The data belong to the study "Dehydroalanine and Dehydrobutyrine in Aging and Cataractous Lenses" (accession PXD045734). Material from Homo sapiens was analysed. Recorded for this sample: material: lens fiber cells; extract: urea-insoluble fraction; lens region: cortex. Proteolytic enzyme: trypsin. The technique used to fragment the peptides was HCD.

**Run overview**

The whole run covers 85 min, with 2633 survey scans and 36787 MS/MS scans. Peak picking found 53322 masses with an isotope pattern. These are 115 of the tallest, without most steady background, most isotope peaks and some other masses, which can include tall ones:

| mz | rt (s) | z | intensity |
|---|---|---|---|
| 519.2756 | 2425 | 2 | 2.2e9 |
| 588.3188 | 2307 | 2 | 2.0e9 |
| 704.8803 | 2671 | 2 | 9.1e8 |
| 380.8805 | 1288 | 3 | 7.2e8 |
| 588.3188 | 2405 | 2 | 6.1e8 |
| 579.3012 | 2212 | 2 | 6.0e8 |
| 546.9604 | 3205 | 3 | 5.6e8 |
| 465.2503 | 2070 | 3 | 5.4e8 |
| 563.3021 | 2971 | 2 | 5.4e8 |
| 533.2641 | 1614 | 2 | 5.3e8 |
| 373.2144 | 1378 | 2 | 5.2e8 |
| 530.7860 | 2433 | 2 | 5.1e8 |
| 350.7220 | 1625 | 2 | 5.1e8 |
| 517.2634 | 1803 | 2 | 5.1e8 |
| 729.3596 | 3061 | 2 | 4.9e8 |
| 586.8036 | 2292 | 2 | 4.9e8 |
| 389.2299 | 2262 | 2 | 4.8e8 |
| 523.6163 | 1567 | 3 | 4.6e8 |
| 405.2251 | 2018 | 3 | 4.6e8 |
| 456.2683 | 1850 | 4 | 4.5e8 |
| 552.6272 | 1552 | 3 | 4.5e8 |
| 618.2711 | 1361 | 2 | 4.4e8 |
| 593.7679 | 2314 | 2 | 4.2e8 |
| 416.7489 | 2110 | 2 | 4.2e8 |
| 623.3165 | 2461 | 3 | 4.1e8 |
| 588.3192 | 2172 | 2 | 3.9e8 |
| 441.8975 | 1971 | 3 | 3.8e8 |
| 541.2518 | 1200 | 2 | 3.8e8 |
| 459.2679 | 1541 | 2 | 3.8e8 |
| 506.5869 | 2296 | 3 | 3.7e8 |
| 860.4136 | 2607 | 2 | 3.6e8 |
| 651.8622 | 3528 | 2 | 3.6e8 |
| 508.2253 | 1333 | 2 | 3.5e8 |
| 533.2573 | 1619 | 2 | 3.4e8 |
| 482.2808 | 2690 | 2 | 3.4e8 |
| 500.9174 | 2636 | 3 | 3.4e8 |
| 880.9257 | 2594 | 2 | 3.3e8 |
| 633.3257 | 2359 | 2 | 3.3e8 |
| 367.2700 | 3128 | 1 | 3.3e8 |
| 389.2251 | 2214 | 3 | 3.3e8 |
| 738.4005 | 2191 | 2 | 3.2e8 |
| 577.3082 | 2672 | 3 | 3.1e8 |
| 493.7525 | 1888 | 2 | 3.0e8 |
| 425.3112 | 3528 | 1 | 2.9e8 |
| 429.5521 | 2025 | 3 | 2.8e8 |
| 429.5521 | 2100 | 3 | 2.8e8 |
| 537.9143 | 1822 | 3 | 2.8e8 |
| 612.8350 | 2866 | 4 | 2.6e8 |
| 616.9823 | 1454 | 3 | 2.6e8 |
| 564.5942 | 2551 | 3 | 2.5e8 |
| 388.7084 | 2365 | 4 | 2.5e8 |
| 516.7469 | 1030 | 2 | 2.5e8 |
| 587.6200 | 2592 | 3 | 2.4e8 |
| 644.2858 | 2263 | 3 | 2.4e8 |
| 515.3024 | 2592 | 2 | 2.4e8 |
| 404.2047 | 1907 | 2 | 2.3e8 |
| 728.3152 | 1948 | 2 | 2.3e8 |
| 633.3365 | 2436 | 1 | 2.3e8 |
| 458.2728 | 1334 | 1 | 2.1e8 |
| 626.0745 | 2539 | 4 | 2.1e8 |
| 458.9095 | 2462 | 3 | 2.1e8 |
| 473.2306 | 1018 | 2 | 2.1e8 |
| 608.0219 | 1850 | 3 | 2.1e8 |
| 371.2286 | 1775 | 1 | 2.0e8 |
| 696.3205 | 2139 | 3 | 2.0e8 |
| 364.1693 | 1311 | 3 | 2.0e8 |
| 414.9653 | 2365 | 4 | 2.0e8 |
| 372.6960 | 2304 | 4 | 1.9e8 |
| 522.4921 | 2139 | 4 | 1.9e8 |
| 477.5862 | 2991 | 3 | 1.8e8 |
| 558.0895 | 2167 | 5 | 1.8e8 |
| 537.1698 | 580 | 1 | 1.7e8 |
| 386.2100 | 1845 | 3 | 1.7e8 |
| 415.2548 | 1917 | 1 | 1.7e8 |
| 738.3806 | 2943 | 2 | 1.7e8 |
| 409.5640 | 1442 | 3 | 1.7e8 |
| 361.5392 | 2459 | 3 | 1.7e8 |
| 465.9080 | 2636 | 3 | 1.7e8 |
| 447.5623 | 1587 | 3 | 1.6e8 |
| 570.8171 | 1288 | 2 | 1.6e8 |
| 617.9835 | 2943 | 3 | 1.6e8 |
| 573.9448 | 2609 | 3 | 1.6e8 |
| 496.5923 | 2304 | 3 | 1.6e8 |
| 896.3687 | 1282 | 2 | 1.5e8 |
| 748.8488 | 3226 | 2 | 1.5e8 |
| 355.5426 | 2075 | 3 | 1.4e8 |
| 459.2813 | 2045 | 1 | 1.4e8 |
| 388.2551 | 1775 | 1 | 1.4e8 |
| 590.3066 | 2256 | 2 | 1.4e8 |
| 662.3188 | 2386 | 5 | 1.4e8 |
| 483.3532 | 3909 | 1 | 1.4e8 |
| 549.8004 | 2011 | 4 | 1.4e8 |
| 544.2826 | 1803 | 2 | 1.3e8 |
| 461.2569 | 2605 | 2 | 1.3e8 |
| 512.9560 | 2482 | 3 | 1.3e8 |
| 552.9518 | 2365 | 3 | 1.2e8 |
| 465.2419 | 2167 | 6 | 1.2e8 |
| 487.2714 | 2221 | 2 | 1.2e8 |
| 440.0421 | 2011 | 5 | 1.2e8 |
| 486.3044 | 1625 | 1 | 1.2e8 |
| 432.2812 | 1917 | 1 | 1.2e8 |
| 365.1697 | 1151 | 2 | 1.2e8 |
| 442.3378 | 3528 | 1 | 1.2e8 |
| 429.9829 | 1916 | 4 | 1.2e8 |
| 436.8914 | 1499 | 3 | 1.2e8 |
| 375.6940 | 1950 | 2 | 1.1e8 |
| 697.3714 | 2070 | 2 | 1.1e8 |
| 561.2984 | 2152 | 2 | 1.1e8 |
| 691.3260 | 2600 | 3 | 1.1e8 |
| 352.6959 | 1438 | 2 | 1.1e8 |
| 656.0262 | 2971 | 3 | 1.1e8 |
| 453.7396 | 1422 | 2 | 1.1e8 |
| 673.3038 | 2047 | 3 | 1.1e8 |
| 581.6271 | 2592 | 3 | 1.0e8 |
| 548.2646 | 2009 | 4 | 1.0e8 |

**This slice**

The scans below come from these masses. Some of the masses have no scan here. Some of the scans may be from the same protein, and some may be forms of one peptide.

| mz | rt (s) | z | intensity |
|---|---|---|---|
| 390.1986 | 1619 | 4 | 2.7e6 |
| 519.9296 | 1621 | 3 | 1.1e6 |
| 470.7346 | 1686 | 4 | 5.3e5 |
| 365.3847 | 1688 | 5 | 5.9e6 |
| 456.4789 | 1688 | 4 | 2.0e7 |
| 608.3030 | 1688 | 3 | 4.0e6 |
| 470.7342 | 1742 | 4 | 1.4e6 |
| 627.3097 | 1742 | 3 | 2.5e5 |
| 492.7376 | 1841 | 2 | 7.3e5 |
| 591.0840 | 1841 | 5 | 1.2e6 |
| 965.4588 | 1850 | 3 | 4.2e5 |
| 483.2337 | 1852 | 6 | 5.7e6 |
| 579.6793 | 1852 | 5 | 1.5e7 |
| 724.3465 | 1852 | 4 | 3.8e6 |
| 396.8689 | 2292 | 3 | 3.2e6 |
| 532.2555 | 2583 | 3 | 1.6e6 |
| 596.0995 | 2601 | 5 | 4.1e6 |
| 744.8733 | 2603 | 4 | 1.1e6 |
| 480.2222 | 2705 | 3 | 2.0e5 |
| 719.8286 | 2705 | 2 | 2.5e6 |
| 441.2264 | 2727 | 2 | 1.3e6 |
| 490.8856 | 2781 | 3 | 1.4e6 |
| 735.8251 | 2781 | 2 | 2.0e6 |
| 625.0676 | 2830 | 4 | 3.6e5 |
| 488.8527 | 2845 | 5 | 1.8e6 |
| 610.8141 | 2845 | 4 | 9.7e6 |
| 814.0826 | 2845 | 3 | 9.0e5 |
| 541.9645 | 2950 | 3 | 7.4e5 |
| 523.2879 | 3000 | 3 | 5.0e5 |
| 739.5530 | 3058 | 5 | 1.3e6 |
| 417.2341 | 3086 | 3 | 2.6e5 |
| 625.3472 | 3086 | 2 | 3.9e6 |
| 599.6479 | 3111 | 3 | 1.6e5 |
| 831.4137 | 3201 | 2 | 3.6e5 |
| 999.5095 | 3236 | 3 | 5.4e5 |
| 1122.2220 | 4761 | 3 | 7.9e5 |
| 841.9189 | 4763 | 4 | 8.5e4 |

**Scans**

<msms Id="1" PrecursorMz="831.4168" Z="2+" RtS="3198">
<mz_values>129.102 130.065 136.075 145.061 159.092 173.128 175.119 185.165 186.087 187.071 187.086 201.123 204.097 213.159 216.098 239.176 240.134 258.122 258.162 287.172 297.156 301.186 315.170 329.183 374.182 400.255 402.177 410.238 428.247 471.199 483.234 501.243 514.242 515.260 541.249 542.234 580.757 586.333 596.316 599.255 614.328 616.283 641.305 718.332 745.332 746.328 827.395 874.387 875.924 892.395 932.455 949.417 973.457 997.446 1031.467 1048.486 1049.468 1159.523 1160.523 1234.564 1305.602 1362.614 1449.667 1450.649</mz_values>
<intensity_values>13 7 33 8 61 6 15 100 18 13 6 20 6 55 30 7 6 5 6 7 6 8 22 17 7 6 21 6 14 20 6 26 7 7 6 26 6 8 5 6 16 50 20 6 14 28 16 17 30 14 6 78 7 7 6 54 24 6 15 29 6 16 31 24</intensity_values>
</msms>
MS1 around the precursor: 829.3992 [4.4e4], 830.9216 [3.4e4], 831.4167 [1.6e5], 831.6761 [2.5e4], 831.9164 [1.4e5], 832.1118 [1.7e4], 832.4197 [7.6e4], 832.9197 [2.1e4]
Candidate peptides:
  VLSGAWVGFEHAGFQG: 99%
Source protein: Beta-crystallin A4 (CRYBA4, P53673)
Matched peaks: 204.097 (y2+); 616.283 (y6+); 745.332 (y7+); 892.395 (y8+); 949.417 (y9+); 1048.486 (y10+); 1234.564 (y11+); 1305.602 (y12+); 1362.614 (y13+); 1449.667 (y14+); 213.159 (b2+); 428.247 (b5+); 614.328 (b6+); 186.087 (y2-H2O+); 187.071 (y2-NH3+); 599.255 (y6-NH3+); 874.387 (y8-H2O+); 1031.467 (y10-NH3+); 410.238 (b5-H2O+); 596.316 (b6-H2O+); 185.165 (a2+); 400.255 (a5+); 586.333 (a6+); 145.061 (internal SG); 173.128 (internal LS-CO); 201.123 (internal LS); 216.098 (internal SGA); 258.122 (internal AW); 329.183 (internal LSGA); 402.177 (internal SGAW); 471.199 (internal GFEH); 159.092 (immonium W)

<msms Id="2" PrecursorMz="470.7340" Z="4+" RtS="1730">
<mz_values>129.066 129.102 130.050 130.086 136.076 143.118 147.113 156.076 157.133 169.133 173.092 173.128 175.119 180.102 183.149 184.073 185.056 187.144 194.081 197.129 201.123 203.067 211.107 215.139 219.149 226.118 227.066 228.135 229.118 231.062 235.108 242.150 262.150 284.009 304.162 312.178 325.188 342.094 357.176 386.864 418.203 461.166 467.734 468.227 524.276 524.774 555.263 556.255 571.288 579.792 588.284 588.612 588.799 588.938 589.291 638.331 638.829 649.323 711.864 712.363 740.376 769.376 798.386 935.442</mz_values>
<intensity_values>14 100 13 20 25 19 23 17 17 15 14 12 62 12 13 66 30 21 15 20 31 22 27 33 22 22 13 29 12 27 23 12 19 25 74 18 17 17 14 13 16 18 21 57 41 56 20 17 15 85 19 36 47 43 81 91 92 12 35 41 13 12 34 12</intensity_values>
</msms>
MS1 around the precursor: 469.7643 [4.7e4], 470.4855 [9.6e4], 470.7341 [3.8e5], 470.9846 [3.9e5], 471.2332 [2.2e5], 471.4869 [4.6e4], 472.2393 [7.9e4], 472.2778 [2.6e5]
Candidate peptides:
  VQDDFVEIH[Carbamidomethyl]GKHNER: 60%
  VQDDFVEIHGK[Carbamidomethyl]HNER: 15%
  another sequence or form: 25%
Source protein: Alpha-crystallin A chain (CRYAA, P02489), if the peptide is right
Matched peaks, assuming the first: 175.119 (y1+); 304.162 (y2+); 418.203 (y3+); 555.263 (y4+); 740.376 (y6+); 467.734 (y7++); 524.276 (y8++); 588.799 (y9++); 638.331 (y10++); 711.864 (y11++); 769.376 (y12++); 228.135 (b2+); 579.792 (y9-H2O++); 211.107 (b2-NH3+); 638.829 (y10++ M+1); 712.363 (y11++ M+1)

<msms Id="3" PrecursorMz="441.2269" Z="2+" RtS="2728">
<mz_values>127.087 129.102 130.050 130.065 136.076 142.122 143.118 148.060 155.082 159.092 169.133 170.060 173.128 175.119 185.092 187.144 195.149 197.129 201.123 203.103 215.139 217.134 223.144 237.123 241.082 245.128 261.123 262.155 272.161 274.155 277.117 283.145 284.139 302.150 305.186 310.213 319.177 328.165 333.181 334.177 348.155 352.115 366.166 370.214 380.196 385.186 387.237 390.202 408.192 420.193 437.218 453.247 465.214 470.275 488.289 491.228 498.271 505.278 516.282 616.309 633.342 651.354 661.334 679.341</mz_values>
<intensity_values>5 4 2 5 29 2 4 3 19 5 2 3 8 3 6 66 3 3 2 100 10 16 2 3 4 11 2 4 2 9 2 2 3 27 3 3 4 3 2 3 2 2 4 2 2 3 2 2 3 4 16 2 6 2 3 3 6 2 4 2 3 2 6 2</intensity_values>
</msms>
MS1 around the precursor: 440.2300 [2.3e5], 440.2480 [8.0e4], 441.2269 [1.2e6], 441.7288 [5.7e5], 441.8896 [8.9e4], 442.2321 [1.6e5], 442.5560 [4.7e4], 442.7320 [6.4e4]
Candidate peptides:
  TLGPFYPS: 90%
Source protein: Alpha-crystallin A chain (CRYAA, P02489)
Matched peaks: 203.103 (y2+); 366.166 (y3+); 215.139 (b2+); 272.161 (b3+); 516.282 (b5+); 679.341 (b6+); 185.092 (y2-H2O+); 348.155 (y3-H2O+); 197.129 (b2-H2O+); 498.271 (b5-H2O+); 661.334 (b6-H2O+); 187.144 (a2+); 488.289 (a5+); 651.354 (a6+); 127.087 (internal GP-CO); 155.082 (internal GP); 217.134 (internal PF-CO); 245.128 (internal PF); 261.123 (internal YP); 302.150 (internal GPF); 408.192 (internal PFY); 465.214 (internal GPFY); 136.076 (immonium Y)

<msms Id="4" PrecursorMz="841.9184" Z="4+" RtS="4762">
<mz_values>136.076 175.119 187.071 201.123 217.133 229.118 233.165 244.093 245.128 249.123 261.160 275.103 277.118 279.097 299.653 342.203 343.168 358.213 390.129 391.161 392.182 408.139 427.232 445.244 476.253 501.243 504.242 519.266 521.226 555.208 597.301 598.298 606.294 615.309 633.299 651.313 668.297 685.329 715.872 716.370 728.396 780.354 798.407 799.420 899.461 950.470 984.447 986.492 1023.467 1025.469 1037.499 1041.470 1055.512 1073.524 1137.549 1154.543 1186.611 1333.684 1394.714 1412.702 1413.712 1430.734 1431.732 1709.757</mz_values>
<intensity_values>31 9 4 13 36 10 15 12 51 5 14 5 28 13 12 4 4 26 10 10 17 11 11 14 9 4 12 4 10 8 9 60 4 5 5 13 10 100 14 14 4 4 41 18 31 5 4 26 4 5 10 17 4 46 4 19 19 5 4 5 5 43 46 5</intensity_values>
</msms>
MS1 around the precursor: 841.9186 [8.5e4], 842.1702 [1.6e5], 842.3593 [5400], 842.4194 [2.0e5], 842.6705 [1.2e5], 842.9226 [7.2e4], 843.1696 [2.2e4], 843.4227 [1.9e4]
Candidate peptides:
  LFDQFFGEGLFEYDLLPFLSSTISPYYR: 99%
Source protein: Alpha-crystallin A chain (CRYAA, P02489)
Matched peaks: 175.119 (y1+); 501.243 (y3+); 598.298 (y4+); 299.653 (y4++); 685.329 (y5+); 343.168 (y5++); 798.407 (y6+); 899.461 (y7+); 986.492 (y8+); 1073.524 (y9+); 1186.611 (y10+); 1333.684 (y11+); 1430.734 (y12+); 715.872 (y12++); 261.160 (b2+); 504.242 (b4+); 651.313 (b5+); 984.447 (b8+); 1041.470 (b9+); 1154.543 (b10+); 668.297 (y5-NH3+); 1055.512 (y9-H2O+); 1413.712 (y12-NH3+); 633.299 (b5-H2O+); 1023.467 (b9-H2O+); 233.165 (a2+); 476.253 (a4+); 187.071 (internal GE); 201.123 (internal LS); 217.133 (internal PF-CO); 229.118 (internal DL); 244.093 (internal DQ); 245.128 (internal PF); 249.123 (internal FE-CO); 277.118 (internal FE); 279.097 (internal YD); 342.203 (internal DLL); 358.213 (internal LPF); 390.129 (internal EYD-H2O); 391.161 (internal FDQ); 392.182 (internal YDL); 408.139 (internal EYD); 445.244 (internal PFLS); 521.226 (internal EYDL); 555.208 (internal FEYD); 136.076 (immonium Y); 716.370 (y12++ M+1); 1431.732 (y12+ M+1)

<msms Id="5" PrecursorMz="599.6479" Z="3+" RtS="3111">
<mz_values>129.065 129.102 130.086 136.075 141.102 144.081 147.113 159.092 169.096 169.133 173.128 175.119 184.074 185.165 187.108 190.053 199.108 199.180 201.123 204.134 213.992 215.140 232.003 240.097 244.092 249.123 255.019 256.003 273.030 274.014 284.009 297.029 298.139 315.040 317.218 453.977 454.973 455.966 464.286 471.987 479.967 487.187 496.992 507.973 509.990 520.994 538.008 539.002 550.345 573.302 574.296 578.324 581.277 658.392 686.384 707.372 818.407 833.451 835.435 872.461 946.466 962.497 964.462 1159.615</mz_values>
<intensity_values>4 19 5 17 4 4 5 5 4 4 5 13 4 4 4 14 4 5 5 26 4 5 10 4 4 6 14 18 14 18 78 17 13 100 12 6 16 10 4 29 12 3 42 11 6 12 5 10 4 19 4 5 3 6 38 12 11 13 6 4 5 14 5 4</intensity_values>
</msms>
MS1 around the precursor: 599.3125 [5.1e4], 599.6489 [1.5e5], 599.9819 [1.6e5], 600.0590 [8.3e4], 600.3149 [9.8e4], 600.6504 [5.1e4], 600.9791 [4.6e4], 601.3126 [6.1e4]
Candidate peptides:
  DSRLTIFEQENFLGK: 99%
Source protein: Beta-crystallin A4 (CRYBA4, P53673)
Matched peaks: 147.113 (y1+); 204.134 (y2+); 317.218 (y3+); 464.286 (y4+); 578.324 (y5+); 707.372 (y6+); 835.435 (y7+); 964.462 (y8+); 573.302 (b5+); 686.384 (b6+); 833.451 (b7+); 962.497 (b8+); 129.102 (y1-H2O+); 130.086 (y1-NH3+); 187.108 (y2-NH3+); 818.407 (y7-NH3+); 946.466 (y8-H2O+); 658.392 (a6+)

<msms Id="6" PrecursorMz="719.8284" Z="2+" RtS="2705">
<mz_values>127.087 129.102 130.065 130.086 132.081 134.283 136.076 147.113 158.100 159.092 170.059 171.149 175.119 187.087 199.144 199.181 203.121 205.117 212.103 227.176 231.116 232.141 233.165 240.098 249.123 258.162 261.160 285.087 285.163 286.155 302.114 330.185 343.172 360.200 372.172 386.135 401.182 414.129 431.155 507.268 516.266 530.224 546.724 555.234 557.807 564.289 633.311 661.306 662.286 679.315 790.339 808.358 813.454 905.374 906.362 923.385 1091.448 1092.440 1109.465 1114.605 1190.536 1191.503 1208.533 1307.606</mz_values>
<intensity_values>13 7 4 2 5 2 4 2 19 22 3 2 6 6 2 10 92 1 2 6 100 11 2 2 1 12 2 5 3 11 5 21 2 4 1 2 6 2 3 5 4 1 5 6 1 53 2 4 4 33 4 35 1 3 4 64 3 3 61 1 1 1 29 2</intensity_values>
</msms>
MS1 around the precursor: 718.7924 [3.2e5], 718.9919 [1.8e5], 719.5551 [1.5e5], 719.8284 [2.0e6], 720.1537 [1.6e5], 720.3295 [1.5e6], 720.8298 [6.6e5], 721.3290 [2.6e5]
Candidate peptides:
  MVVWDEDGFQGR: 99%
Source protein: Beta-crystallin A4 (CRYBA4, P53673)
Matched peaks: 175.119 (y1+); 232.141 (y2+); 360.200 (y3+); 507.268 (y4+); 564.289 (y5+); 679.315 (y6+); 808.358 (y7+); 923.385 (y8+); 1109.465 (y9+); 555.234 (y9++); 1208.533 (y10+); 1307.606 (y11+); 231.116 (b2+); 330.185 (b3+); 516.266 (b4+); 343.172 (y3-NH3+); 661.306 (y6-H2O+); 662.286 (y6-NH3+); 905.374 (y8-H2O+); 906.362 (y8-NH3+); 1091.448 (y9-H2O+); 1092.440 (y9-NH3+); 546.724 (y9-NH3++); 1191.503 (y10-NH3+); 203.121 (a2+); 171.149 (internal VV-CO); 199.144 (internal VV); 258.162 (internal VW-CO); 286.155 (internal VW); 302.114 (internal WD); 401.182 (internal VWD); 431.155 (internal WDE); 530.224 (internal VWDE); 159.092 (immonium W)

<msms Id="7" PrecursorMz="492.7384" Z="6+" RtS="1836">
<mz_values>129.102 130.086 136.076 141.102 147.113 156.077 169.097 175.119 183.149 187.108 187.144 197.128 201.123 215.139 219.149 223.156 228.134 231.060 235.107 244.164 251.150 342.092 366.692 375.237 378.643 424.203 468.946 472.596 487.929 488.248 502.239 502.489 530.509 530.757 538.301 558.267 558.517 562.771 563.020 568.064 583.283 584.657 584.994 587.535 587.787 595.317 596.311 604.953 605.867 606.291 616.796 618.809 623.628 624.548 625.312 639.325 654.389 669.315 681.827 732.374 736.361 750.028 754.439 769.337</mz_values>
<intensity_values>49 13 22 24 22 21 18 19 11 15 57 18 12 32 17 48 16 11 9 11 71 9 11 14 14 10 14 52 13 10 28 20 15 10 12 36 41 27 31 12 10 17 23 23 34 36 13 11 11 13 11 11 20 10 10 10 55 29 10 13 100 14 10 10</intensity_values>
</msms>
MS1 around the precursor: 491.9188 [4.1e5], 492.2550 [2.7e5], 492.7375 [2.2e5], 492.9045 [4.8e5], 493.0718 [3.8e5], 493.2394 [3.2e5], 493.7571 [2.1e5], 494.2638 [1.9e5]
Candidate peptides: no reliable match

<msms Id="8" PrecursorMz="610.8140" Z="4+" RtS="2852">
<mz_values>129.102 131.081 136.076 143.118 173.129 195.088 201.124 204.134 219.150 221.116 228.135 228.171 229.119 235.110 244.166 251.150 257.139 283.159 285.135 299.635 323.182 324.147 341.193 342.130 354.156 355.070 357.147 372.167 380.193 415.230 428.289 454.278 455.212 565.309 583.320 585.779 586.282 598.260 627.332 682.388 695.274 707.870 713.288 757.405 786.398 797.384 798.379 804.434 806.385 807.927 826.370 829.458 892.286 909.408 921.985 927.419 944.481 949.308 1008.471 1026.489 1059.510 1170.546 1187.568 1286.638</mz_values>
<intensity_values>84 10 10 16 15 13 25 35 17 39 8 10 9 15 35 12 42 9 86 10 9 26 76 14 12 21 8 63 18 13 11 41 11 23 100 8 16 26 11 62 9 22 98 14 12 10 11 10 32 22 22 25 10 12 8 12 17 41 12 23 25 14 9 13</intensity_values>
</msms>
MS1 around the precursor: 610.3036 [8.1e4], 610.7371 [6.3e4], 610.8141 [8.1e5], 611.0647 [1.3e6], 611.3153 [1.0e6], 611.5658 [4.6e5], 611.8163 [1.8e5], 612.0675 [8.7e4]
Candidate peptides:
  HFSPEDLTVKVQDDFVEIHGK: 99%
Source protein: Alpha-crystallin A chain (CRYAA, P02489)
Matched peaks: 204.134 (y2+); 341.193 (y3+); 454.278 (y4+); 583.320 (y5+); 682.388 (y6+); 228.135 (y6+++); 829.458 (y7+); 415.230 (y7++); 944.481 (y8+); 1059.510 (y9+); 1187.568 (y10+); 1286.638 (y11+); 707.870 (y12++); 757.405 (y13++); 807.927 (y14++); 921.985 (y16++); 285.135 (b2+); 372.167 (b3+); 235.110 (b4++); 598.260 (b5+); 299.635 (b5++); 713.288 (b6+); 357.147 (b6++); 826.370 (b7+); 927.419 (b8+); 1026.489 (b9+); 627.332 (b11++); 806.385 (b14++); 129.102 (y1-H2O+); 323.182 (y3-H2O+); 565.309 (y5-H2O+); 283.159 (y5-H2O++); 1170.546 (y10-NH3+); 585.779 (y10-NH3++); 354.156 (b3-H2O+); 695.274 (b6-H2O+); 909.408 (b8-H2O+); 455.212 (b8-H2O++); 1008.471 (b9-H2O+); 797.384 (b14-H2O++); 257.139 (a2+); 798.379 (a7+); 173.129 (internal TV-CO); 195.088 (internal HG); 201.124 (internal TV); 228.171 (internal VK); 229.119 (internal DL); 251.150 (internal IH); 342.130 (internal PED); 380.193 (internal EIH); 428.289 (internal TVKV)

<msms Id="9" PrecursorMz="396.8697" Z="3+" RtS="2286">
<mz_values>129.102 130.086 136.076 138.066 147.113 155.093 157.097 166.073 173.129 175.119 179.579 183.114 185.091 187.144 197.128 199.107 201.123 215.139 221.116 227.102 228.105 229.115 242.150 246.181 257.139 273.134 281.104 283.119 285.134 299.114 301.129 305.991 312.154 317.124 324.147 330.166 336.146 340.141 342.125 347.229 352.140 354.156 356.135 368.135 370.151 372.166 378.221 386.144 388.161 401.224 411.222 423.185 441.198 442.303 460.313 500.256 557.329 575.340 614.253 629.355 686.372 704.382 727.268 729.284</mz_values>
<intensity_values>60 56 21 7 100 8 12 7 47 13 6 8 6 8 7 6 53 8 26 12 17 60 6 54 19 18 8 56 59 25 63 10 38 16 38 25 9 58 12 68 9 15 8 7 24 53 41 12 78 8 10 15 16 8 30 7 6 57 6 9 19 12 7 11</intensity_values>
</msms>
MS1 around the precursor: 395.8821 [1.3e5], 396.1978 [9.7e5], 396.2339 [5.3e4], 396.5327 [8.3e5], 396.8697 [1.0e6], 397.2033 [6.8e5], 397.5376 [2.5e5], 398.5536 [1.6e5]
Candidate peptides:
  H[Oxidation]FSPEDLTVK: 50%
  HFSP[Oxidation]EDLTVK: 25%
  another sequence or form: 25%
Source protein: Alpha-crystallin A chain (CRYAA, P02489), if the peptide is right
Matched peaks, assuming the first: 147.113 (y1+); 246.181 (y2+); 347.229 (y3+); 460.313 (y4+); 575.340 (y5+); 704.382 (y6+); 401.224 (y7++); 301.129 (b2+); 388.161 (b3+); 614.253 (b5+); 729.284 (b6+); 129.102 (y1-H2O+); 130.086 (y1-NH3+); 442.303 (y4-H2O+); 557.329 (y5-H2O+); 686.372 (y6-H2O+); 283.119 (b2-H2O+); 370.151 (b3-H2O+); 273.134 (a2+); 157.097 (internal SP-CO); 173.129 (internal TV-CO); 183.114 (internal TV-H2O); 185.091 (internal SP); 187.144 (internal LT-CO); 197.128 (internal LT-H2O); 199.107 (internal PE-CO); 201.123 (internal TV); 215.139 (internal LT); 227.102 (internal PE); 312.154 (internal DLT-H2O); 330.166 (internal DLT)

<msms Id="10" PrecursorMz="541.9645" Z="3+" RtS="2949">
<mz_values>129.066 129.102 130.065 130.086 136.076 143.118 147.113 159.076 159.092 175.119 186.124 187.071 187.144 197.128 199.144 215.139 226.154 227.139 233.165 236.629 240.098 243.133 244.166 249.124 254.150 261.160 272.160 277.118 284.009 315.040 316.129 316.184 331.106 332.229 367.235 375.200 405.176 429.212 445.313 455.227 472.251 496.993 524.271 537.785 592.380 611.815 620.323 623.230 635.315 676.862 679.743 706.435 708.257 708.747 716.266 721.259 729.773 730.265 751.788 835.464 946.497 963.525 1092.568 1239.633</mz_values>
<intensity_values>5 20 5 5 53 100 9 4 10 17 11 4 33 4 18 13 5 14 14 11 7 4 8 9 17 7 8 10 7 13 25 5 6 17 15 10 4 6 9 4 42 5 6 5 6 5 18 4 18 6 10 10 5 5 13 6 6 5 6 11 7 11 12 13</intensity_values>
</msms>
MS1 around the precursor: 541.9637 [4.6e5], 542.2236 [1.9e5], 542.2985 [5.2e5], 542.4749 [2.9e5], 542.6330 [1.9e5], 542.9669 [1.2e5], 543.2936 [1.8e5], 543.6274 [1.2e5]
Candidate peptides:
  [Carbamidomethyl]-LTIFEQENFLGKK: 65%
  another sequence or form: 35%
Source protein: Beta-crystallin A4 (CRYBA4, P53673), if the peptide is right
Matched peaks: 147.113 (y1+); 332.229 (y3+); 445.313 (y4+); 592.380 (y5+); 835.464 (y7+); 963.525 (y8+); 1092.568 (y9+); 1239.633 (y10+); 620.323 (y10++); 676.862 (y11++); 272.160 (b2+); 129.102 (y1-H2O+); 130.086 (y1-NH3+); 946.497 (y8-NH3+); 537.785 (y9-H2O++); 611.815 (y10-NH3++); 254.150 (b2-H2O+); 367.235 (b3-H2O+); 143.118 (a1+); 244.166 (a2+); 375.200 (internal NFL); 405.176 (internal FEQ)

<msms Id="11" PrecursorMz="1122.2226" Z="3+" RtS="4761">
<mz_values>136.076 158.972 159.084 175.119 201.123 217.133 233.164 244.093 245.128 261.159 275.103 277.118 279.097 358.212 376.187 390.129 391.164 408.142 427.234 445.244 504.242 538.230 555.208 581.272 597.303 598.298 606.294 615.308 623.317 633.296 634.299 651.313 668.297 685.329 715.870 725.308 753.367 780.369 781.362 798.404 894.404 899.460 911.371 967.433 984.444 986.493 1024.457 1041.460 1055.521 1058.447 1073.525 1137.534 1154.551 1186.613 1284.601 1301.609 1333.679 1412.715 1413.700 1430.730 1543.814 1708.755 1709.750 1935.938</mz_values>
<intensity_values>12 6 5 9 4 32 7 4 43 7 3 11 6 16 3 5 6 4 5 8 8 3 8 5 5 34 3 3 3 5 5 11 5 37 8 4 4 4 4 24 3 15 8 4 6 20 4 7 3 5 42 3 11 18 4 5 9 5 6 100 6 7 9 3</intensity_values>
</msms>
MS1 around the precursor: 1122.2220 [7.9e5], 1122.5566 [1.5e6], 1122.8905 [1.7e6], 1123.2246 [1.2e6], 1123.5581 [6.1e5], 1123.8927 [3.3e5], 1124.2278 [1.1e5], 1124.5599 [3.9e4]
Same neutral mass as scan 4, in a different charge state and at about the same time. Recurring here: scan 4's y5+, y7+, y8+, y9+, y10+, y11+, y12+ and y12++.
Candidate peptides:
  LFDQFFGEGLFEYDLLPFLSSTISPYYR: 99%
Source protein: Alpha-crystallin A chain (CRYAA, P02489)
Matched peaks: 175.119 (y1+); 598.298 (y4+); 685.329 (y5+); 899.460 (y7+); 986.493 (y8+); 1073.525 (y9+); 1186.613 (y10+); 1333.679 (y11+); 1430.730 (y12+); 715.870 (y12++); 1543.814 (y13+); 261.159 (b2+); 376.187 (b3+); 504.242 (b4+); 651.313 (b5+); 984.444 (b8+); 1041.460 (b9+); 1154.551 (b10+); 1301.609 (b11+); 1708.755 (b14+); 581.272 (y4-NH3+); 668.297 (y5-NH3+); 1055.521 (y9-H2O+); 1412.715 (y12-H2O+); 1413.700 (y12-NH3+); 633.296 (b5-H2O+); 780.369 (b6-H2O+); 1137.534 (b10-NH3+); 1284.601 (b11-NH3+); 233.164 (a2+); 623.317 (a5+); 201.123 (internal LS); 217.133 (internal PF-CO); 244.093 (internal DQ); 245.128 (internal PF); 277.118 (internal FE); 279.097 (internal YD); 358.212 (internal LPF); 390.129 (internal EYD-H2O); 408.142 (internal EYD); 445.244 (internal PFLS); 538.230 (internal FDQF); 555.208 (internal FEYD); 136.076 (immonium Y); 1709.750 (b14+ M+1)

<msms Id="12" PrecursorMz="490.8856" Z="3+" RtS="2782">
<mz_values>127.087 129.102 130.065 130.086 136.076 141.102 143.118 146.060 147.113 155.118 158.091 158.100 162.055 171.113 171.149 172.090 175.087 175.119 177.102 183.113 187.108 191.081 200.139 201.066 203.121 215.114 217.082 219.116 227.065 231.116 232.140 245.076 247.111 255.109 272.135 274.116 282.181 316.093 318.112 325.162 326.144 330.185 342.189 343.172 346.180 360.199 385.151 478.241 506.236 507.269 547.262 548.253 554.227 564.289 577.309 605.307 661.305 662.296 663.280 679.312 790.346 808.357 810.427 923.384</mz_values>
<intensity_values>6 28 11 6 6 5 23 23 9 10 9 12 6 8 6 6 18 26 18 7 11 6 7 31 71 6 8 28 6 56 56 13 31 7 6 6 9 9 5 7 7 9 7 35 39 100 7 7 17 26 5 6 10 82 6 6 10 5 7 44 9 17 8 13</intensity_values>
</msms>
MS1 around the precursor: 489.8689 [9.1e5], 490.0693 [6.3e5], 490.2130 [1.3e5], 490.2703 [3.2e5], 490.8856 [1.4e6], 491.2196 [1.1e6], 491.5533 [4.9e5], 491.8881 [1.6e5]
Relative to scan 6, the neutral mass is about 31.99 Da heavier. Recurring here: that scan's y1+, y2+, y3+, y4+, y5+, y6+, y7+ and y8+. Shifted by that mass: that scan's b4+ to 548.253.
Candidate peptides:
  M[Oxidation]VVW[Oxidation]DEDGFQGR: 90%
Source protein: Beta-crystallin A4 (CRYBA4, P53673)
Matched peaks: 175.119 (y1+); 232.140 (y2+); 360.199 (y3+); 507.269 (y4+); 564.289 (y5+); 679.312 (y6+); 808.357 (y7+); 923.384 (y8+); 662.296 (y11++); 247.111 (b2+); 346.180 (b3+); 548.253 (b4+); 663.280 (b5+); 158.091 (y1-NH3+); 215.114 (y2-NH3+); 342.189 (y3-H2O+); 343.172 (y3-NH3+); 172.090 (y3-NH3++); 547.262 (y5-NH3+); 661.305 (y6-H2O+); 790.346 (y7-H2O+); 554.227 (y9-H2O++); 183.113 (b2-CH4SO+); 282.181 (b3-CH4SO+); 219.116 (a2+); 217.082 (internal DE-CO); 227.065 (internal DE-H2O); 245.076 (internal DE)

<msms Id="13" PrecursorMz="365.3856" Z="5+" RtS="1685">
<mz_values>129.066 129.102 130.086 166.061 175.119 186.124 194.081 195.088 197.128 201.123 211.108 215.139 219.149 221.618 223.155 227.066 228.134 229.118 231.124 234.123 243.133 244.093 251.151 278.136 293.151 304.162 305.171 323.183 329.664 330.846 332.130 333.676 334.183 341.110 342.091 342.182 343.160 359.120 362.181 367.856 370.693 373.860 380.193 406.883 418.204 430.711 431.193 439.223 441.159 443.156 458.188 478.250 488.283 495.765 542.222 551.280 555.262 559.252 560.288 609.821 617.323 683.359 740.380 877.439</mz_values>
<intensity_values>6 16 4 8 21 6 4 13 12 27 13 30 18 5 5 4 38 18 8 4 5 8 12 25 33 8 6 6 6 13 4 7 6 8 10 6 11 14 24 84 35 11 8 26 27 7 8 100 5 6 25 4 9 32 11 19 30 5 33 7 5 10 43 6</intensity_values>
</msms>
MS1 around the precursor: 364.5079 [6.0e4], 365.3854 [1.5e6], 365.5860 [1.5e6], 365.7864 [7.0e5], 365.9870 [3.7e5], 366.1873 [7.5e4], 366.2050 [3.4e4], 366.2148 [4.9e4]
Candidate peptides:
  VQDDFVEIHGKHNER: 99%
Source protein: Alpha-crystallin A chain (CRYAA, P02489)
Matched peaks: 175.119 (y1+); 304.162 (y2+); 418.204 (y3+); 555.262 (y4+); 278.136 (y4++); 683.359 (y5+); 342.182 (y5++); 740.380 (y6+); 370.693 (y6++); 877.439 (y7+); 439.223 (y7++); 293.151 (y7+++); 495.765 (y8++); 330.846 (y8+++); 560.288 (y9++); 373.860 (y9+++); 609.821 (y10++); 406.883 (y10+++); 228.134 (b2+); 343.160 (b3+); 458.188 (b4+); 362.181 (y6-NH3++); 430.711 (y7-NH3++); 551.280 (y9-H2O++); 211.108 (b2-NH3+); 441.159 (b4-NH3+); 186.124 (internal GK); 195.088 (internal HG); 201.123 (internal VE-CO); 215.139 (internal EI-CO); 223.155 (internal IH-CO); 229.118 (internal VE); 243.133 (internal EI); 244.093 (internal QD); 251.151 (internal IH); 323.183 (internal HGK); 359.120 (internal QDD); 380.193 (internal EIH)

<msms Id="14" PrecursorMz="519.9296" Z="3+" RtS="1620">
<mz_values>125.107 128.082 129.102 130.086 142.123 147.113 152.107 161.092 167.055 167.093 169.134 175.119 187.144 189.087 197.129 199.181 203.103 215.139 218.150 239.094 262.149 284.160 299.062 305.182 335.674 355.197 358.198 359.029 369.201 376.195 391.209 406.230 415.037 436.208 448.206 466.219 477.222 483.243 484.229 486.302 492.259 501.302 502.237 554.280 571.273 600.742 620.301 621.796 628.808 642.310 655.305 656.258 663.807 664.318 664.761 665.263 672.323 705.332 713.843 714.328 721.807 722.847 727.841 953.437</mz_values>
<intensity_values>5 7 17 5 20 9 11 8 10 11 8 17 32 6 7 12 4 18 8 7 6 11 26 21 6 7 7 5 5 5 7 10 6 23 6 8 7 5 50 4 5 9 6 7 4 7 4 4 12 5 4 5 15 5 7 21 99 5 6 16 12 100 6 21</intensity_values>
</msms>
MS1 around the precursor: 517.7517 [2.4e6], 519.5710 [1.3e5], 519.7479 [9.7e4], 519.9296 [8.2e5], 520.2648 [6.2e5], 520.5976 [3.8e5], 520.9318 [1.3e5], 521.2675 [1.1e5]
Candidate peptides:
  LTSFRPAAC[Carbamidomethyl]ANH[Carbamidomethyl]R: 90%
Source protein: Beta-crystallin A4 (CRYBA4, P53673)
Matched peaks: 175.119 (y1+); 369.201 (y2+); 483.243 (y3+); 554.280 (y4+); 953.437 (y8+); 477.222 (y8++); 628.808 (y10++); 672.323 (y11++); 722.847 (y12++); 215.139 (b2+); 466.219 (y3-NH3+); 663.807 (y11-NH3++); 713.843 (y12-H2O++); 714.328 (y12-NH3++); 197.129 (b2-H2O+); 284.160 (b3-H2O+); 187.144 (a2+); 161.092 (internal TS-CO); 189.087 (internal TS); 391.209 (internal SFR); 492.259 (internal TSFR)

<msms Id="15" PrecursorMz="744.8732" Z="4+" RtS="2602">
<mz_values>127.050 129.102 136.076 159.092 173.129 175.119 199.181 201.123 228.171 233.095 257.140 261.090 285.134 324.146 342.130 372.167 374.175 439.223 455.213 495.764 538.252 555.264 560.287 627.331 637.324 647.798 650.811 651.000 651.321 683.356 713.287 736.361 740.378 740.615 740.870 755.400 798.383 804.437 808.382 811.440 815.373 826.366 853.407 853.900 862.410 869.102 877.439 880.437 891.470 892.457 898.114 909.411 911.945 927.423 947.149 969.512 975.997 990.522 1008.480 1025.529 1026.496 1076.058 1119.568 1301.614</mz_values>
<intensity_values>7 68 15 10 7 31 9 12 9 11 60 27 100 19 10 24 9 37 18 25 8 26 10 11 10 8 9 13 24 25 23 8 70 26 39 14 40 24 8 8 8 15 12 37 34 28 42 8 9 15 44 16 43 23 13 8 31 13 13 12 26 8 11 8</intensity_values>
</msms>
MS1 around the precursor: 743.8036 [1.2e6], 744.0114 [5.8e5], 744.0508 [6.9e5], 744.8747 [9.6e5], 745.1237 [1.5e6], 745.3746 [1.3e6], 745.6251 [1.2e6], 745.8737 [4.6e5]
Relative to scan 8, this peptide measures about 536.24 Da heavier. Shared peaks include that scan's b2+, b3+, b6+, b7+, b8+, b9+ and b11++. Shifted by that mass, divided by the ion's charge: scan 8's y2+ to 740.378 (y6+ here), y3+ to 877.439 (y7+ here), y4+ to 990.522 (y8+ here), y5+ to 1119.568 (y9+ here), y12++ to 975.997 (y16++ here).
Candidate peptides:
  HFSPEDLTVKVQDDFVEIHGKHNER: 99%
Source protein: Alpha-crystallin A chain (CRYAA, P02489)
Matched peaks: 175.119 (y1+); 555.264 (y4+); 683.356 (y5+); 740.378 (y6+); 877.439 (y7+); 439.223 (y7++); 990.522 (y8+); 495.764 (y8++); 1119.568 (y9+); 560.287 (y9++); 740.870 (y12++); 798.383 (y13++); 862.410 (y14++); 911.945 (y15++); 975.997 (y16++); 651.000 (y16+++); 1025.529 (y17++); 1076.058 (y18++); 755.400 (y19+++); 869.102 (y22+++); 898.114 (y23+++); 947.149 (y24+++); 285.134 (b2+); 372.167 (b3+); 713.287 (b6+); 826.366 (b7+); 927.423 (b8+); 1026.496 (b9+); 627.331 (b11++); 853.407 (y14-H2O++); 853.900 (y14-NH3++); 909.411 (b8-H2O+); 455.213 (b8-H2O++); 1008.480 (b9-H2O+); 257.140 (a2+); 740.615 (precursor-NH3++++); 173.129 (internal TV-CO); 201.123 (internal TV); 228.171 (internal VK); 342.130 (internal PED)

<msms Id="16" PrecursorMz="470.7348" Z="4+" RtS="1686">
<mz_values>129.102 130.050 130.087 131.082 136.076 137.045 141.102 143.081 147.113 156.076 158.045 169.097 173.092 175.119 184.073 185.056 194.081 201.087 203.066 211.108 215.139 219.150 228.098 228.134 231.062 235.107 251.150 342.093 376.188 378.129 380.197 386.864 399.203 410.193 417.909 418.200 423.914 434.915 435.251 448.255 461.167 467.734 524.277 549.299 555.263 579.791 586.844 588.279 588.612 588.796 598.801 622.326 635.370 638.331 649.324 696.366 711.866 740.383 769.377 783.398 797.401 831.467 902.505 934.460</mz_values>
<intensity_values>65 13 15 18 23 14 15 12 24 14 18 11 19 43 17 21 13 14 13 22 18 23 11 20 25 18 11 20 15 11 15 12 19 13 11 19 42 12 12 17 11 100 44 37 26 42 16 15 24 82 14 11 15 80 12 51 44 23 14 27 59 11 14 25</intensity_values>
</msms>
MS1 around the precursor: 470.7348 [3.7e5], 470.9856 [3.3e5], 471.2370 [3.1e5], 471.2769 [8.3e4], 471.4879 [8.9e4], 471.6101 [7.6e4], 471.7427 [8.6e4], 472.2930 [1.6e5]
Against scan 13, this peptide measures about 57.02 Da heavier. Shared peaks include scan 13's b2+, y1+, y3+ and y4+. Moved by the same mass, divided by the ion's charge: scan 13's y5+ to 740.383, y6+ to 797.401, y6++ to 399.203, y7+ to 934.460, y7++ to 467.734.
Candidate peptides:
  VQDDFVEIHGK[Carbamidomethyl]HNER: 85%
  another sequence or form: 15%
Source protein: Alpha-crystallin A chain (CRYAA, P02489)
Matched peaks: 175.119 (y1+); 418.200 (y3+); 555.263 (y4+); 740.383 (y5+); 797.401 (y6+); 399.203 (y6++); 934.460 (y7+); 467.734 (y7++); 524.277 (y8++); 588.796 (y9++); 638.331 (y10++); 711.866 (y11++); 769.377 (y12++); 228.134 (b2+); 579.791 (y9-H2O++); 211.108 (b2-NH3+); 203.066 (internal DD-CO); 231.062 (internal DD); 251.150 (internal IH); 376.188 (internal FVE); 378.129 (internal DDF)

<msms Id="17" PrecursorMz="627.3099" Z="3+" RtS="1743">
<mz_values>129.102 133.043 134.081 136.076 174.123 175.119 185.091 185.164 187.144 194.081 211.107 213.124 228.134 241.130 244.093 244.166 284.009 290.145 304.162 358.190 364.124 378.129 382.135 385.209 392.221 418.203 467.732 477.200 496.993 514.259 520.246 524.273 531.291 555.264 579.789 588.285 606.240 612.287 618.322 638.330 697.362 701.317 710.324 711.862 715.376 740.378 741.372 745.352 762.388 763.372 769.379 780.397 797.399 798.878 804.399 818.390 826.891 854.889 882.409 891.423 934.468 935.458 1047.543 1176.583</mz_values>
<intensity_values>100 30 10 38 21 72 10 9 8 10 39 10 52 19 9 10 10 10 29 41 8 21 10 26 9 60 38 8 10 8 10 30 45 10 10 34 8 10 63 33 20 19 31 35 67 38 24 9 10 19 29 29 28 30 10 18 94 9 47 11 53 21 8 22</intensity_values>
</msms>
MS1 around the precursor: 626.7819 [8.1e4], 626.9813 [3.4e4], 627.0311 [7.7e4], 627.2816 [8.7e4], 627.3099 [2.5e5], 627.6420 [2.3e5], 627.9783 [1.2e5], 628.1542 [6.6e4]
Candidate peptides:
  VQDDFVEIH[Carbamidomethyl]GKHNER: 30%
  VQDDFVEIHGK[Carbamidomethyl]HNER: 20%
  VQDDFVEIHGKH[Carbamidomethyl]NER: 20%
  another sequence or form: 30%
Source protein: Alpha-crystallin A chain (CRYAA, P02489), if the peptide is right
Matched peaks, assuming the first: 175.119 (y1+); 304.162 (y2+); 418.203 (y3+); 555.264 (y4+); 740.378 (y6+); 934.468 (y7+); 467.732 (y7++); 1047.543 (y8+); 524.273 (y8++); 1176.583 (y9+); 638.330 (y10++); 711.862 (y11++); 769.379 (y12++); 826.891 (y13++); 228.134 (b2+); 579.789 (y9-H2O++); 882.409 (y14-NH3++); 211.107 (b2-NH3+); 244.093 (internal QD); 378.129 (internal DDF); 477.200 (internal DDFV)

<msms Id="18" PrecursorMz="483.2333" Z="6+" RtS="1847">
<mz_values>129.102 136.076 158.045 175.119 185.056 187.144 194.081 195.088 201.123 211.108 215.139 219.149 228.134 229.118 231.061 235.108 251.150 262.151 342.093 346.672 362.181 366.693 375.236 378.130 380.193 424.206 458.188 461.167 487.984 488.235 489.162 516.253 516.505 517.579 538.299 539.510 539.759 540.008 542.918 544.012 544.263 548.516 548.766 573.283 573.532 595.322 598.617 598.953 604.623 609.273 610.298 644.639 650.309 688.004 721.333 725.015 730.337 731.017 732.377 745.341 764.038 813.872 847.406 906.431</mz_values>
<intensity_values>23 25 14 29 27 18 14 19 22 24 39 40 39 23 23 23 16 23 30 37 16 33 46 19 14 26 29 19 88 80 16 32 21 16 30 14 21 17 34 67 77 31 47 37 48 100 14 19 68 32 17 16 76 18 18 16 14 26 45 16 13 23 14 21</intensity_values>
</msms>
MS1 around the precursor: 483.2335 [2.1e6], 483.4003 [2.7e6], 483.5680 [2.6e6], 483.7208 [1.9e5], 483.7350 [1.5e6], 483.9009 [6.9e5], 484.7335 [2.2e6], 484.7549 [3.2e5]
Relative to scan 16, this peptide measures about 1014.45 Da heavier. The peaks in common include that scan's b2+ and y1+. Shifted by that mass, divided by the ion's charge: that scan's y6++ to 906.431 (y15++ here).
Candidate peptides:
  VQDDFVEIHGKHNERQDDHGYISR: 99%
Source protein: Alpha-crystallin A chain (CRYAA, P02489)
Matched peaks: 175.119 (y1+); 262.151 (y2+); 375.236 (y3+); 538.299 (y4+); 595.322 (y5+); 732.377 (y6+); 366.693 (y6++); 847.406 (y7+); 424.206 (y7++); 745.341 (y12++); 813.872 (y13++); 542.918 (y13+++); 906.431 (y15++); 604.623 (y15+++); 650.309 (y16+++); 688.004 (y17+++); 731.017 (y18+++); 764.038 (y19+++); 228.134 (b2+); 458.188 (b4+); 211.108 (b2-NH3+); 362.181 (internal EIH-H2O); 378.130 (internal DDF); 380.193 (internal EIH); 136.076 (immonium Y)

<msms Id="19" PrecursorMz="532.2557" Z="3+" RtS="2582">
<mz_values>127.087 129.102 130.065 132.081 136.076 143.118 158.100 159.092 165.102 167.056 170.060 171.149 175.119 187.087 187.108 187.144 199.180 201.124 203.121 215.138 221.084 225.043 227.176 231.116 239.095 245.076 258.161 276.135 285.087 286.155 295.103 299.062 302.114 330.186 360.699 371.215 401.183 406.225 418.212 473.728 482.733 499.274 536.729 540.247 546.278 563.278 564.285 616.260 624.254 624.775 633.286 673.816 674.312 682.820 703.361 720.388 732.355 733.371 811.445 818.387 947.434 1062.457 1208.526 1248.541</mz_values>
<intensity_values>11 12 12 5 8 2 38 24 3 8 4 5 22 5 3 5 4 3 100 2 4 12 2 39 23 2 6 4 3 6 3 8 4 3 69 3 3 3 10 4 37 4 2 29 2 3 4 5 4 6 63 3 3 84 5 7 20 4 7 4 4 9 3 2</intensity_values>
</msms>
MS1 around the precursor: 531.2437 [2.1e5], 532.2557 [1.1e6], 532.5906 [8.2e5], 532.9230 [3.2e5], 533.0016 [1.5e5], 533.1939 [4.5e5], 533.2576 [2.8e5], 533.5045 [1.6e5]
Against scan 6, this peptide measures about 156.10 Da heavier. Shared peaks include scan 6's b2+, b3+ and y1+. Shifted by that mass, divided by the ion's charge: scan 6's y5+ to 720.388 (y6+ here), y9++ to 633.286 (y10++ here).
Candidate peptides:
  MVVWDEDGFQGRR: 99%
Source protein: Beta-crystallin A4 (CRYBA4, P53673)
Matched peaks: 175.119 (y1+); 720.388 (y6+); 360.699 (y6++); 418.212 (y7++); 482.733 (y8++); 540.247 (y9++); 633.286 (y10++); 682.820 (y11++); 732.355 (y12++); 231.116 (b2+); 330.186 (b3+); 371.215 (y3-NH3+); 499.274 (y4-NH3+); 703.361 (y6-NH3+); 818.387 (y7-NH3+); 947.434 (y8-NH3+); 473.728 (y8-H2O++); 1062.457 (y9-NH3+); 1248.541 (y10-NH3+); 624.775 (y10-NH3++); 673.816 (y11-H2O++); 674.312 (y11-NH3++); 203.121 (a2+); 245.076 (internal DE); 258.161 (internal VW-CO); 276.135 (internal FQ); 286.155 (internal VW); 302.114 (internal WD); 401.183 (internal VWD); 159.092 (immonium W)

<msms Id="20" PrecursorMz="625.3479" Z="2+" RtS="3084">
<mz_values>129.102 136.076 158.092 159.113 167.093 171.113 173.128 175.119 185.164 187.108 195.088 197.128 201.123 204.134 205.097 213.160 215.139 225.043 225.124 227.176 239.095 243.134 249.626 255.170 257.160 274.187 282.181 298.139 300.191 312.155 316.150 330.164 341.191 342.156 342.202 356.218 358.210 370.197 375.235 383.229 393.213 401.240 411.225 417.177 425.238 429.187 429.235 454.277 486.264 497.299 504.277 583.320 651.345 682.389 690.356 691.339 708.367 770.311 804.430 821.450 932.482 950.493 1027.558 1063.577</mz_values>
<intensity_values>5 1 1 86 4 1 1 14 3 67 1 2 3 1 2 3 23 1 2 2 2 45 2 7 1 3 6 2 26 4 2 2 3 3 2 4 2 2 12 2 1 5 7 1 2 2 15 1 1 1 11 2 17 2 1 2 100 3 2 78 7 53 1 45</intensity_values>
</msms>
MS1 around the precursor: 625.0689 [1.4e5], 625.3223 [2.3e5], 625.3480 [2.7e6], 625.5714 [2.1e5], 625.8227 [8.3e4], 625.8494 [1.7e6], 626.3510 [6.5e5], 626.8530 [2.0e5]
Candidate peptides:
  SVLELGFETVR: 99%
Source protein: Beta-crystallin A4 (CRYBA4, P53673)
Matched peaks: 175.119 (y1+); 274.187 (y2+); 375.235 (y3+); 504.277 (y4+); 651.345 (y5+); 708.367 (y6+); 821.450 (y7+); 411.225 (y7++); 950.493 (y8+); 1063.577 (y9+); 187.108 (b2+); 300.191 (b3+); 429.235 (b4+); 158.092 (y1-NH3+); 257.160 (y2-NH3+); 358.210 (y3-NH3+); 486.264 (y4-H2O+); 690.356 (y6-H2O+); 691.339 (y6-NH3+); 804.430 (y7-NH3+); 932.482 (y8-H2O+); 282.181 (b3-H2O+); 159.113 (a2+); 401.240 (a4+); 171.113 (internal LG); 173.128 (internal TV-CO); 185.164 (internal VL-CO); 201.123 (internal TV); 205.097 (internal GF); 213.160 (internal VL); 215.139 (internal LE-CO); 225.124 (internal LE-H2O); 243.134 (internal LE); 312.155 (internal ETV-H2O); 330.164 (internal ETV); 342.202 (internal VLE); 356.218 (internal LEL)

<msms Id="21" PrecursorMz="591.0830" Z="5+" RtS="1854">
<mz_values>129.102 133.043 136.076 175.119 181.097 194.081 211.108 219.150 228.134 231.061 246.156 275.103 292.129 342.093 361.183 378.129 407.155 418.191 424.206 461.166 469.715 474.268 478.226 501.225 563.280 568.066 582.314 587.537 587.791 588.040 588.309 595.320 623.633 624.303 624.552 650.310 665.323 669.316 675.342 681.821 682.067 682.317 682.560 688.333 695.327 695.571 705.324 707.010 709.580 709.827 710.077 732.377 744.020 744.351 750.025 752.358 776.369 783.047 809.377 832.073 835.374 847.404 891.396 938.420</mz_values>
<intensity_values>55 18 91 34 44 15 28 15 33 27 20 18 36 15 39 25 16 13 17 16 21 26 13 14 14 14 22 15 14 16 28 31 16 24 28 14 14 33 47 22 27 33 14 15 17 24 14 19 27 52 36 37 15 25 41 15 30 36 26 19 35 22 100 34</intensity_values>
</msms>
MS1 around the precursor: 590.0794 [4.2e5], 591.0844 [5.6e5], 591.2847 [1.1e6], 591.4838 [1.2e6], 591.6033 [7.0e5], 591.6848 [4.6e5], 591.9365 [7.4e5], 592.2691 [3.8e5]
Candidate peptides:
  VQDDFVEIHGKH[Carbamidomethyl]NERQDDHGYISR: 20%
  VQDDFVEIH[Carbamidomethyl]GKHNERQDDHGYISR: 20%
  VQDDFVEIHGK[Carbamidomethyl]HNERQDDHGYISR: 15%
  another sequence or form: 45%
Source protein: Alpha-crystallin A chain (CRYAA, P02489), if the peptide is right
Matched peaks, assuming the first: 175.119 (y1+); 595.320 (y5+); 732.377 (y6+); 847.404 (y7+); 424.206 (y7++); 623.633 (y15+++); 669.316 (y16+++); 707.010 (y17+++); 750.025 (y18+++); 783.047 (y19+++); 832.073 (y20+++); 228.134 (b2+); 211.108 (b2-NH3+); 378.129 (internal DDF); 136.076 (immonium Y)

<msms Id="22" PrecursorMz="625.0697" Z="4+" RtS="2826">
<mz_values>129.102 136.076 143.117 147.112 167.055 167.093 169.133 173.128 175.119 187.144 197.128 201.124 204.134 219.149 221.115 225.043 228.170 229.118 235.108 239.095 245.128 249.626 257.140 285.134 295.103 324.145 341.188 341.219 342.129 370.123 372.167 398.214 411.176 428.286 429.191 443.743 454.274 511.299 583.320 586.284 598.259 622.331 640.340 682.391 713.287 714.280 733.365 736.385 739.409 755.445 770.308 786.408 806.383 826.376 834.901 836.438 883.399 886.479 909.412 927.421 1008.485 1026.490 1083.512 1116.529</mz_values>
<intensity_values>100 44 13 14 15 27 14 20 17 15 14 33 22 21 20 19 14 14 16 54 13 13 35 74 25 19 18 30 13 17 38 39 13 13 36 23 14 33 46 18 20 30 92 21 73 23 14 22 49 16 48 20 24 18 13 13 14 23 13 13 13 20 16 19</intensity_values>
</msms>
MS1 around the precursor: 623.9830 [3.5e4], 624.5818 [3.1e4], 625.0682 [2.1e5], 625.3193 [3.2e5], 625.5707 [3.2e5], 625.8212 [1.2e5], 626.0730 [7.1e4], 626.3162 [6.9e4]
Relative to scan 8, this peptide measures about 57.02 Da heavier. Shared peaks include scan 8's b3+, b5+, b6+, b7+, b8+, b9+, b14++ and y2+. Shifted by that mass: scan 8's y3+ to 398.214, y4+ to 511.299, y5+ to 640.340, y6+ to 739.409, y7+ to 886.479.
Candidate peptides:
  HFSPEDLTVKVQDDFVEIH[Carbamidomethyl]GK: 75%
  another sequence or form: 25%
Source protein: Alpha-crystallin A chain (CRYAA, P02489), if the peptide is right
Matched peaks: 147.112 (y1+); 204.134 (y2+); 398.214 (y3+); 511.299 (y4+); 640.340 (y5+); 739.409 (y6+); 886.479 (y7+); 443.743 (y7++); 1116.529 (y9+); 736.385 (y12++); 836.438 (y14++); 285.134 (b2+); 372.167 (b3+); 598.259 (b5+); 713.287 (b6+); 826.376 (b7+); 927.421 (b8+); 1026.490 (b9+); 806.383 (b14++); 129.102 (y1-H2O+); 622.331 (y5-H2O+); 909.412 (b8-H2O+); 1008.485 (b9-H2O+); 257.140 (a2+); 173.128 (internal TV-CO); 201.124 (internal TV); 228.170 (internal VK); 229.118 (internal DL); 235.108 (internal FS); 342.129 (internal PED); 428.286 (internal TVKV)

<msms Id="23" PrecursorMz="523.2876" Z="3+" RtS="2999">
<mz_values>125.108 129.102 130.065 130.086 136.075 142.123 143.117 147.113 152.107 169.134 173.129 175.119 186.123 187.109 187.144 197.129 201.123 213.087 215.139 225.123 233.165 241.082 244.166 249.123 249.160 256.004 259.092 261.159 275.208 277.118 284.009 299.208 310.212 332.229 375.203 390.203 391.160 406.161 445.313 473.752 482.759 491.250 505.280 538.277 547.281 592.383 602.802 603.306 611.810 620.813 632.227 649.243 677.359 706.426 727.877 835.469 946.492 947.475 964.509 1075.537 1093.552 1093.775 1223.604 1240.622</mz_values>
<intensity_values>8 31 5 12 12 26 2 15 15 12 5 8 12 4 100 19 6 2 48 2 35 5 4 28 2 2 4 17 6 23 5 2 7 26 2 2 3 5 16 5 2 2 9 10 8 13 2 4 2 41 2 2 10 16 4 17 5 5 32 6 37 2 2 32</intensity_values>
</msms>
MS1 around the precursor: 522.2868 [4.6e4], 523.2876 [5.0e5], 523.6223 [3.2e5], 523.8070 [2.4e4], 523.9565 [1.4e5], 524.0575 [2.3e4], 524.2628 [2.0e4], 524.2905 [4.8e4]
Candidate peptides:
  LTIFEQ[Deamidated]ENFLGKK: 99%
Source protein: Beta-crystallin A4 (CRYBA4, P53673)
Matched peaks: 147.113 (y1+); 275.208 (y2+); 332.229 (y3+); 445.313 (y4+); 592.383 (y5+); 706.426 (y6+); 835.469 (y7+); 964.509 (y8+); 482.759 (y8++); 1093.552 (y9+); 547.281 (y9++); 1240.622 (y10+); 620.813 (y10++); 677.359 (y11++); 727.877 (y12++); 215.139 (b2+); 129.102 (y1-H2O+); 130.086 (y1-NH3+); 946.492 (y8-H2O+); 947.475 (y8-NH3+); 473.752 (y8-H2O++); 1075.537 (y9-H2O+); 538.277 (y9-H2O++); 1223.604 (y10-NH3+); 611.810 (y10-H2O++); 197.129 (b2-H2O+); 310.212 (b3-H2O+); 187.144 (a2+); 186.123 (internal GK); 233.165 (internal IF-CO); 241.082 (internal EQ[Deamidated]-H2O); 249.123 (internal FE-CO); 259.092 (internal EQ[Deamidated]); 261.159 (internal IF); 277.118 (internal FE); 299.208 (internal LGK); 375.203 (internal NFL); 390.203 (internal IFE); 391.160 (internal ENF); 406.161 (internal FEQ[Deamidated]); 491.250 (internal TIFE)

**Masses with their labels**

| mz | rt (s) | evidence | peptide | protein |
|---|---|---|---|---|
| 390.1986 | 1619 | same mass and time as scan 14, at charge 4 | LTSFRPAAC[Carbamidomethyl]ANH[Carbamidomethyl]R | CRYBA4 |
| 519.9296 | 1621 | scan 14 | LTSFRPAAC[Carbamidomethyl]ANH[Carbamidomethyl]R | CRYBA4 |
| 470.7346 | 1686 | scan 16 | VQDDFVEIHGK[Carbamidomethyl]HNER | CRYAA |
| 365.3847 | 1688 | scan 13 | VQDDFVEIHGKHNER | CRYAA |
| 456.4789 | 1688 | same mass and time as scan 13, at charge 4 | VQDDFVEIHGKHNER | CRYAA |
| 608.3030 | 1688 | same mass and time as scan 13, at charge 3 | VQDDFVEIHGKHNER | CRYAA |
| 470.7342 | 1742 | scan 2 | VQDDFVEIH[Carbamidomethyl]GKHNER (uncertain) | CRYAA, if the peptide is right |
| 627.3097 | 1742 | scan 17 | VQDDFVEIH[Carbamidomethyl]GKHNER (only a guess) | CRYAA, if the peptide is right |
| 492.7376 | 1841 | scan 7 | unlabelled | - |
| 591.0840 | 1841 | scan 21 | VQDDFVEIHGKH[Carbamidomethyl]NERQDDHGYISR (only a guess) | CRYAA, if the peptide is right |
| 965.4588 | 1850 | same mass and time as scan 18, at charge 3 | VQDDFVEIHGKHNERQDDHGYISR | CRYAA |
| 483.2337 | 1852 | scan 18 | VQDDFVEIHGKHNERQDDHGYISR | CRYAA |
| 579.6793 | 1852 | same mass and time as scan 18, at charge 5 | VQDDFVEIHGKHNERQDDHGYISR | CRYAA |
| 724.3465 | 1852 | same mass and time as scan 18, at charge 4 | VQDDFVEIHGKHNERQDDHGYISR | CRYAA |
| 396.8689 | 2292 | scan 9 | H[Oxidation]FSPEDLTVK (only a guess) | CRYAA, if the peptide is right |
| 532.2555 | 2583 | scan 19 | MVVWDEDGFQGRR | CRYBA4 |
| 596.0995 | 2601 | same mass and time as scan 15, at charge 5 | HFSPEDLTVKVQDDFVEIHGKHNER | CRYAA |
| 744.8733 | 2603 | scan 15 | HFSPEDLTVKVQDDFVEIHGKHNER | CRYAA |
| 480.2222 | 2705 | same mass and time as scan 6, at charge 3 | MVVWDEDGFQGR | CRYBA4 |
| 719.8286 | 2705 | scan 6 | MVVWDEDGFQGR | CRYBA4 |
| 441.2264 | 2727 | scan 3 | TLGPFYPS | CRYAA |
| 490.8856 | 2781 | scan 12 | M[Oxidation]VVW[Oxidation]DEDGFQGR | CRYBA4 |
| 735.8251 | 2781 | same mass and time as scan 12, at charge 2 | M[Oxidation]VVW[Oxidation]DEDGFQGR | CRYBA4 |
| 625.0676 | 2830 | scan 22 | HFSPEDLTVKVQDDFVEIH[Carbamidomethyl]GK (uncertain) | CRYAA, if the peptide is right |
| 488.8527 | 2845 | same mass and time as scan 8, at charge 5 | HFSPEDLTVKVQDDFVEIHGK | CRYAA |
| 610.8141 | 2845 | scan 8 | HFSPEDLTVKVQDDFVEIHGK | CRYAA |
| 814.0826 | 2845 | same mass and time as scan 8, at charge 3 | HFSPEDLTVKVQDDFVEIHGK | CRYAA |
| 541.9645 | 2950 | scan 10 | [Carbamidomethyl]-LTIFEQENFLGKK (uncertain) | CRYBA4, if the peptide is right |
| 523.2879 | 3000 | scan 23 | LTIFEQ[Deamidated]ENFLGKK | CRYBA4 |
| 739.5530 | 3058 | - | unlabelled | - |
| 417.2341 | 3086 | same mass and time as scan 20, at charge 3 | SVLELGFETVR | CRYBA4 |
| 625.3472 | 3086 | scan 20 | SVLELGFETVR | CRYBA4 |
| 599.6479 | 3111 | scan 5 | DSRLTIFEQENFLGK | CRYBA4 |
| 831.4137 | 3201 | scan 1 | VLSGAWVGFEHAGFQG | CRYBA4 |
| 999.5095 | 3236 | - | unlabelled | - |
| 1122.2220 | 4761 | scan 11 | LFDQFFGEGLFEYDLLPFLSSTISPYYR | CRYAA |
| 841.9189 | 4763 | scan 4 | LFDQFFGEGLFEYDLLPFLSSTISPYYR | CRYAA |

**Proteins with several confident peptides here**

- Scans 1, 5, 6, 12, 14, 19, 20 and 23: 7 peptides of Beta-crystallin A4 (CRYBA4, P53673). These scans cover residues 14-26, 35-45, 49-64 and 91-119 of its 196 residues. Scan 10 may belong here too.
- Scans 3, 4, 8, 11, 13, 15, 16 and 18: 6 peptides of Alpha-crystallin A chain (CRYAA, P02489). These scans cover residues 13-20, 22-49 and 79-112 of its 173 residues. Scans 2, 9, 17, 21 and 22 may belong here too.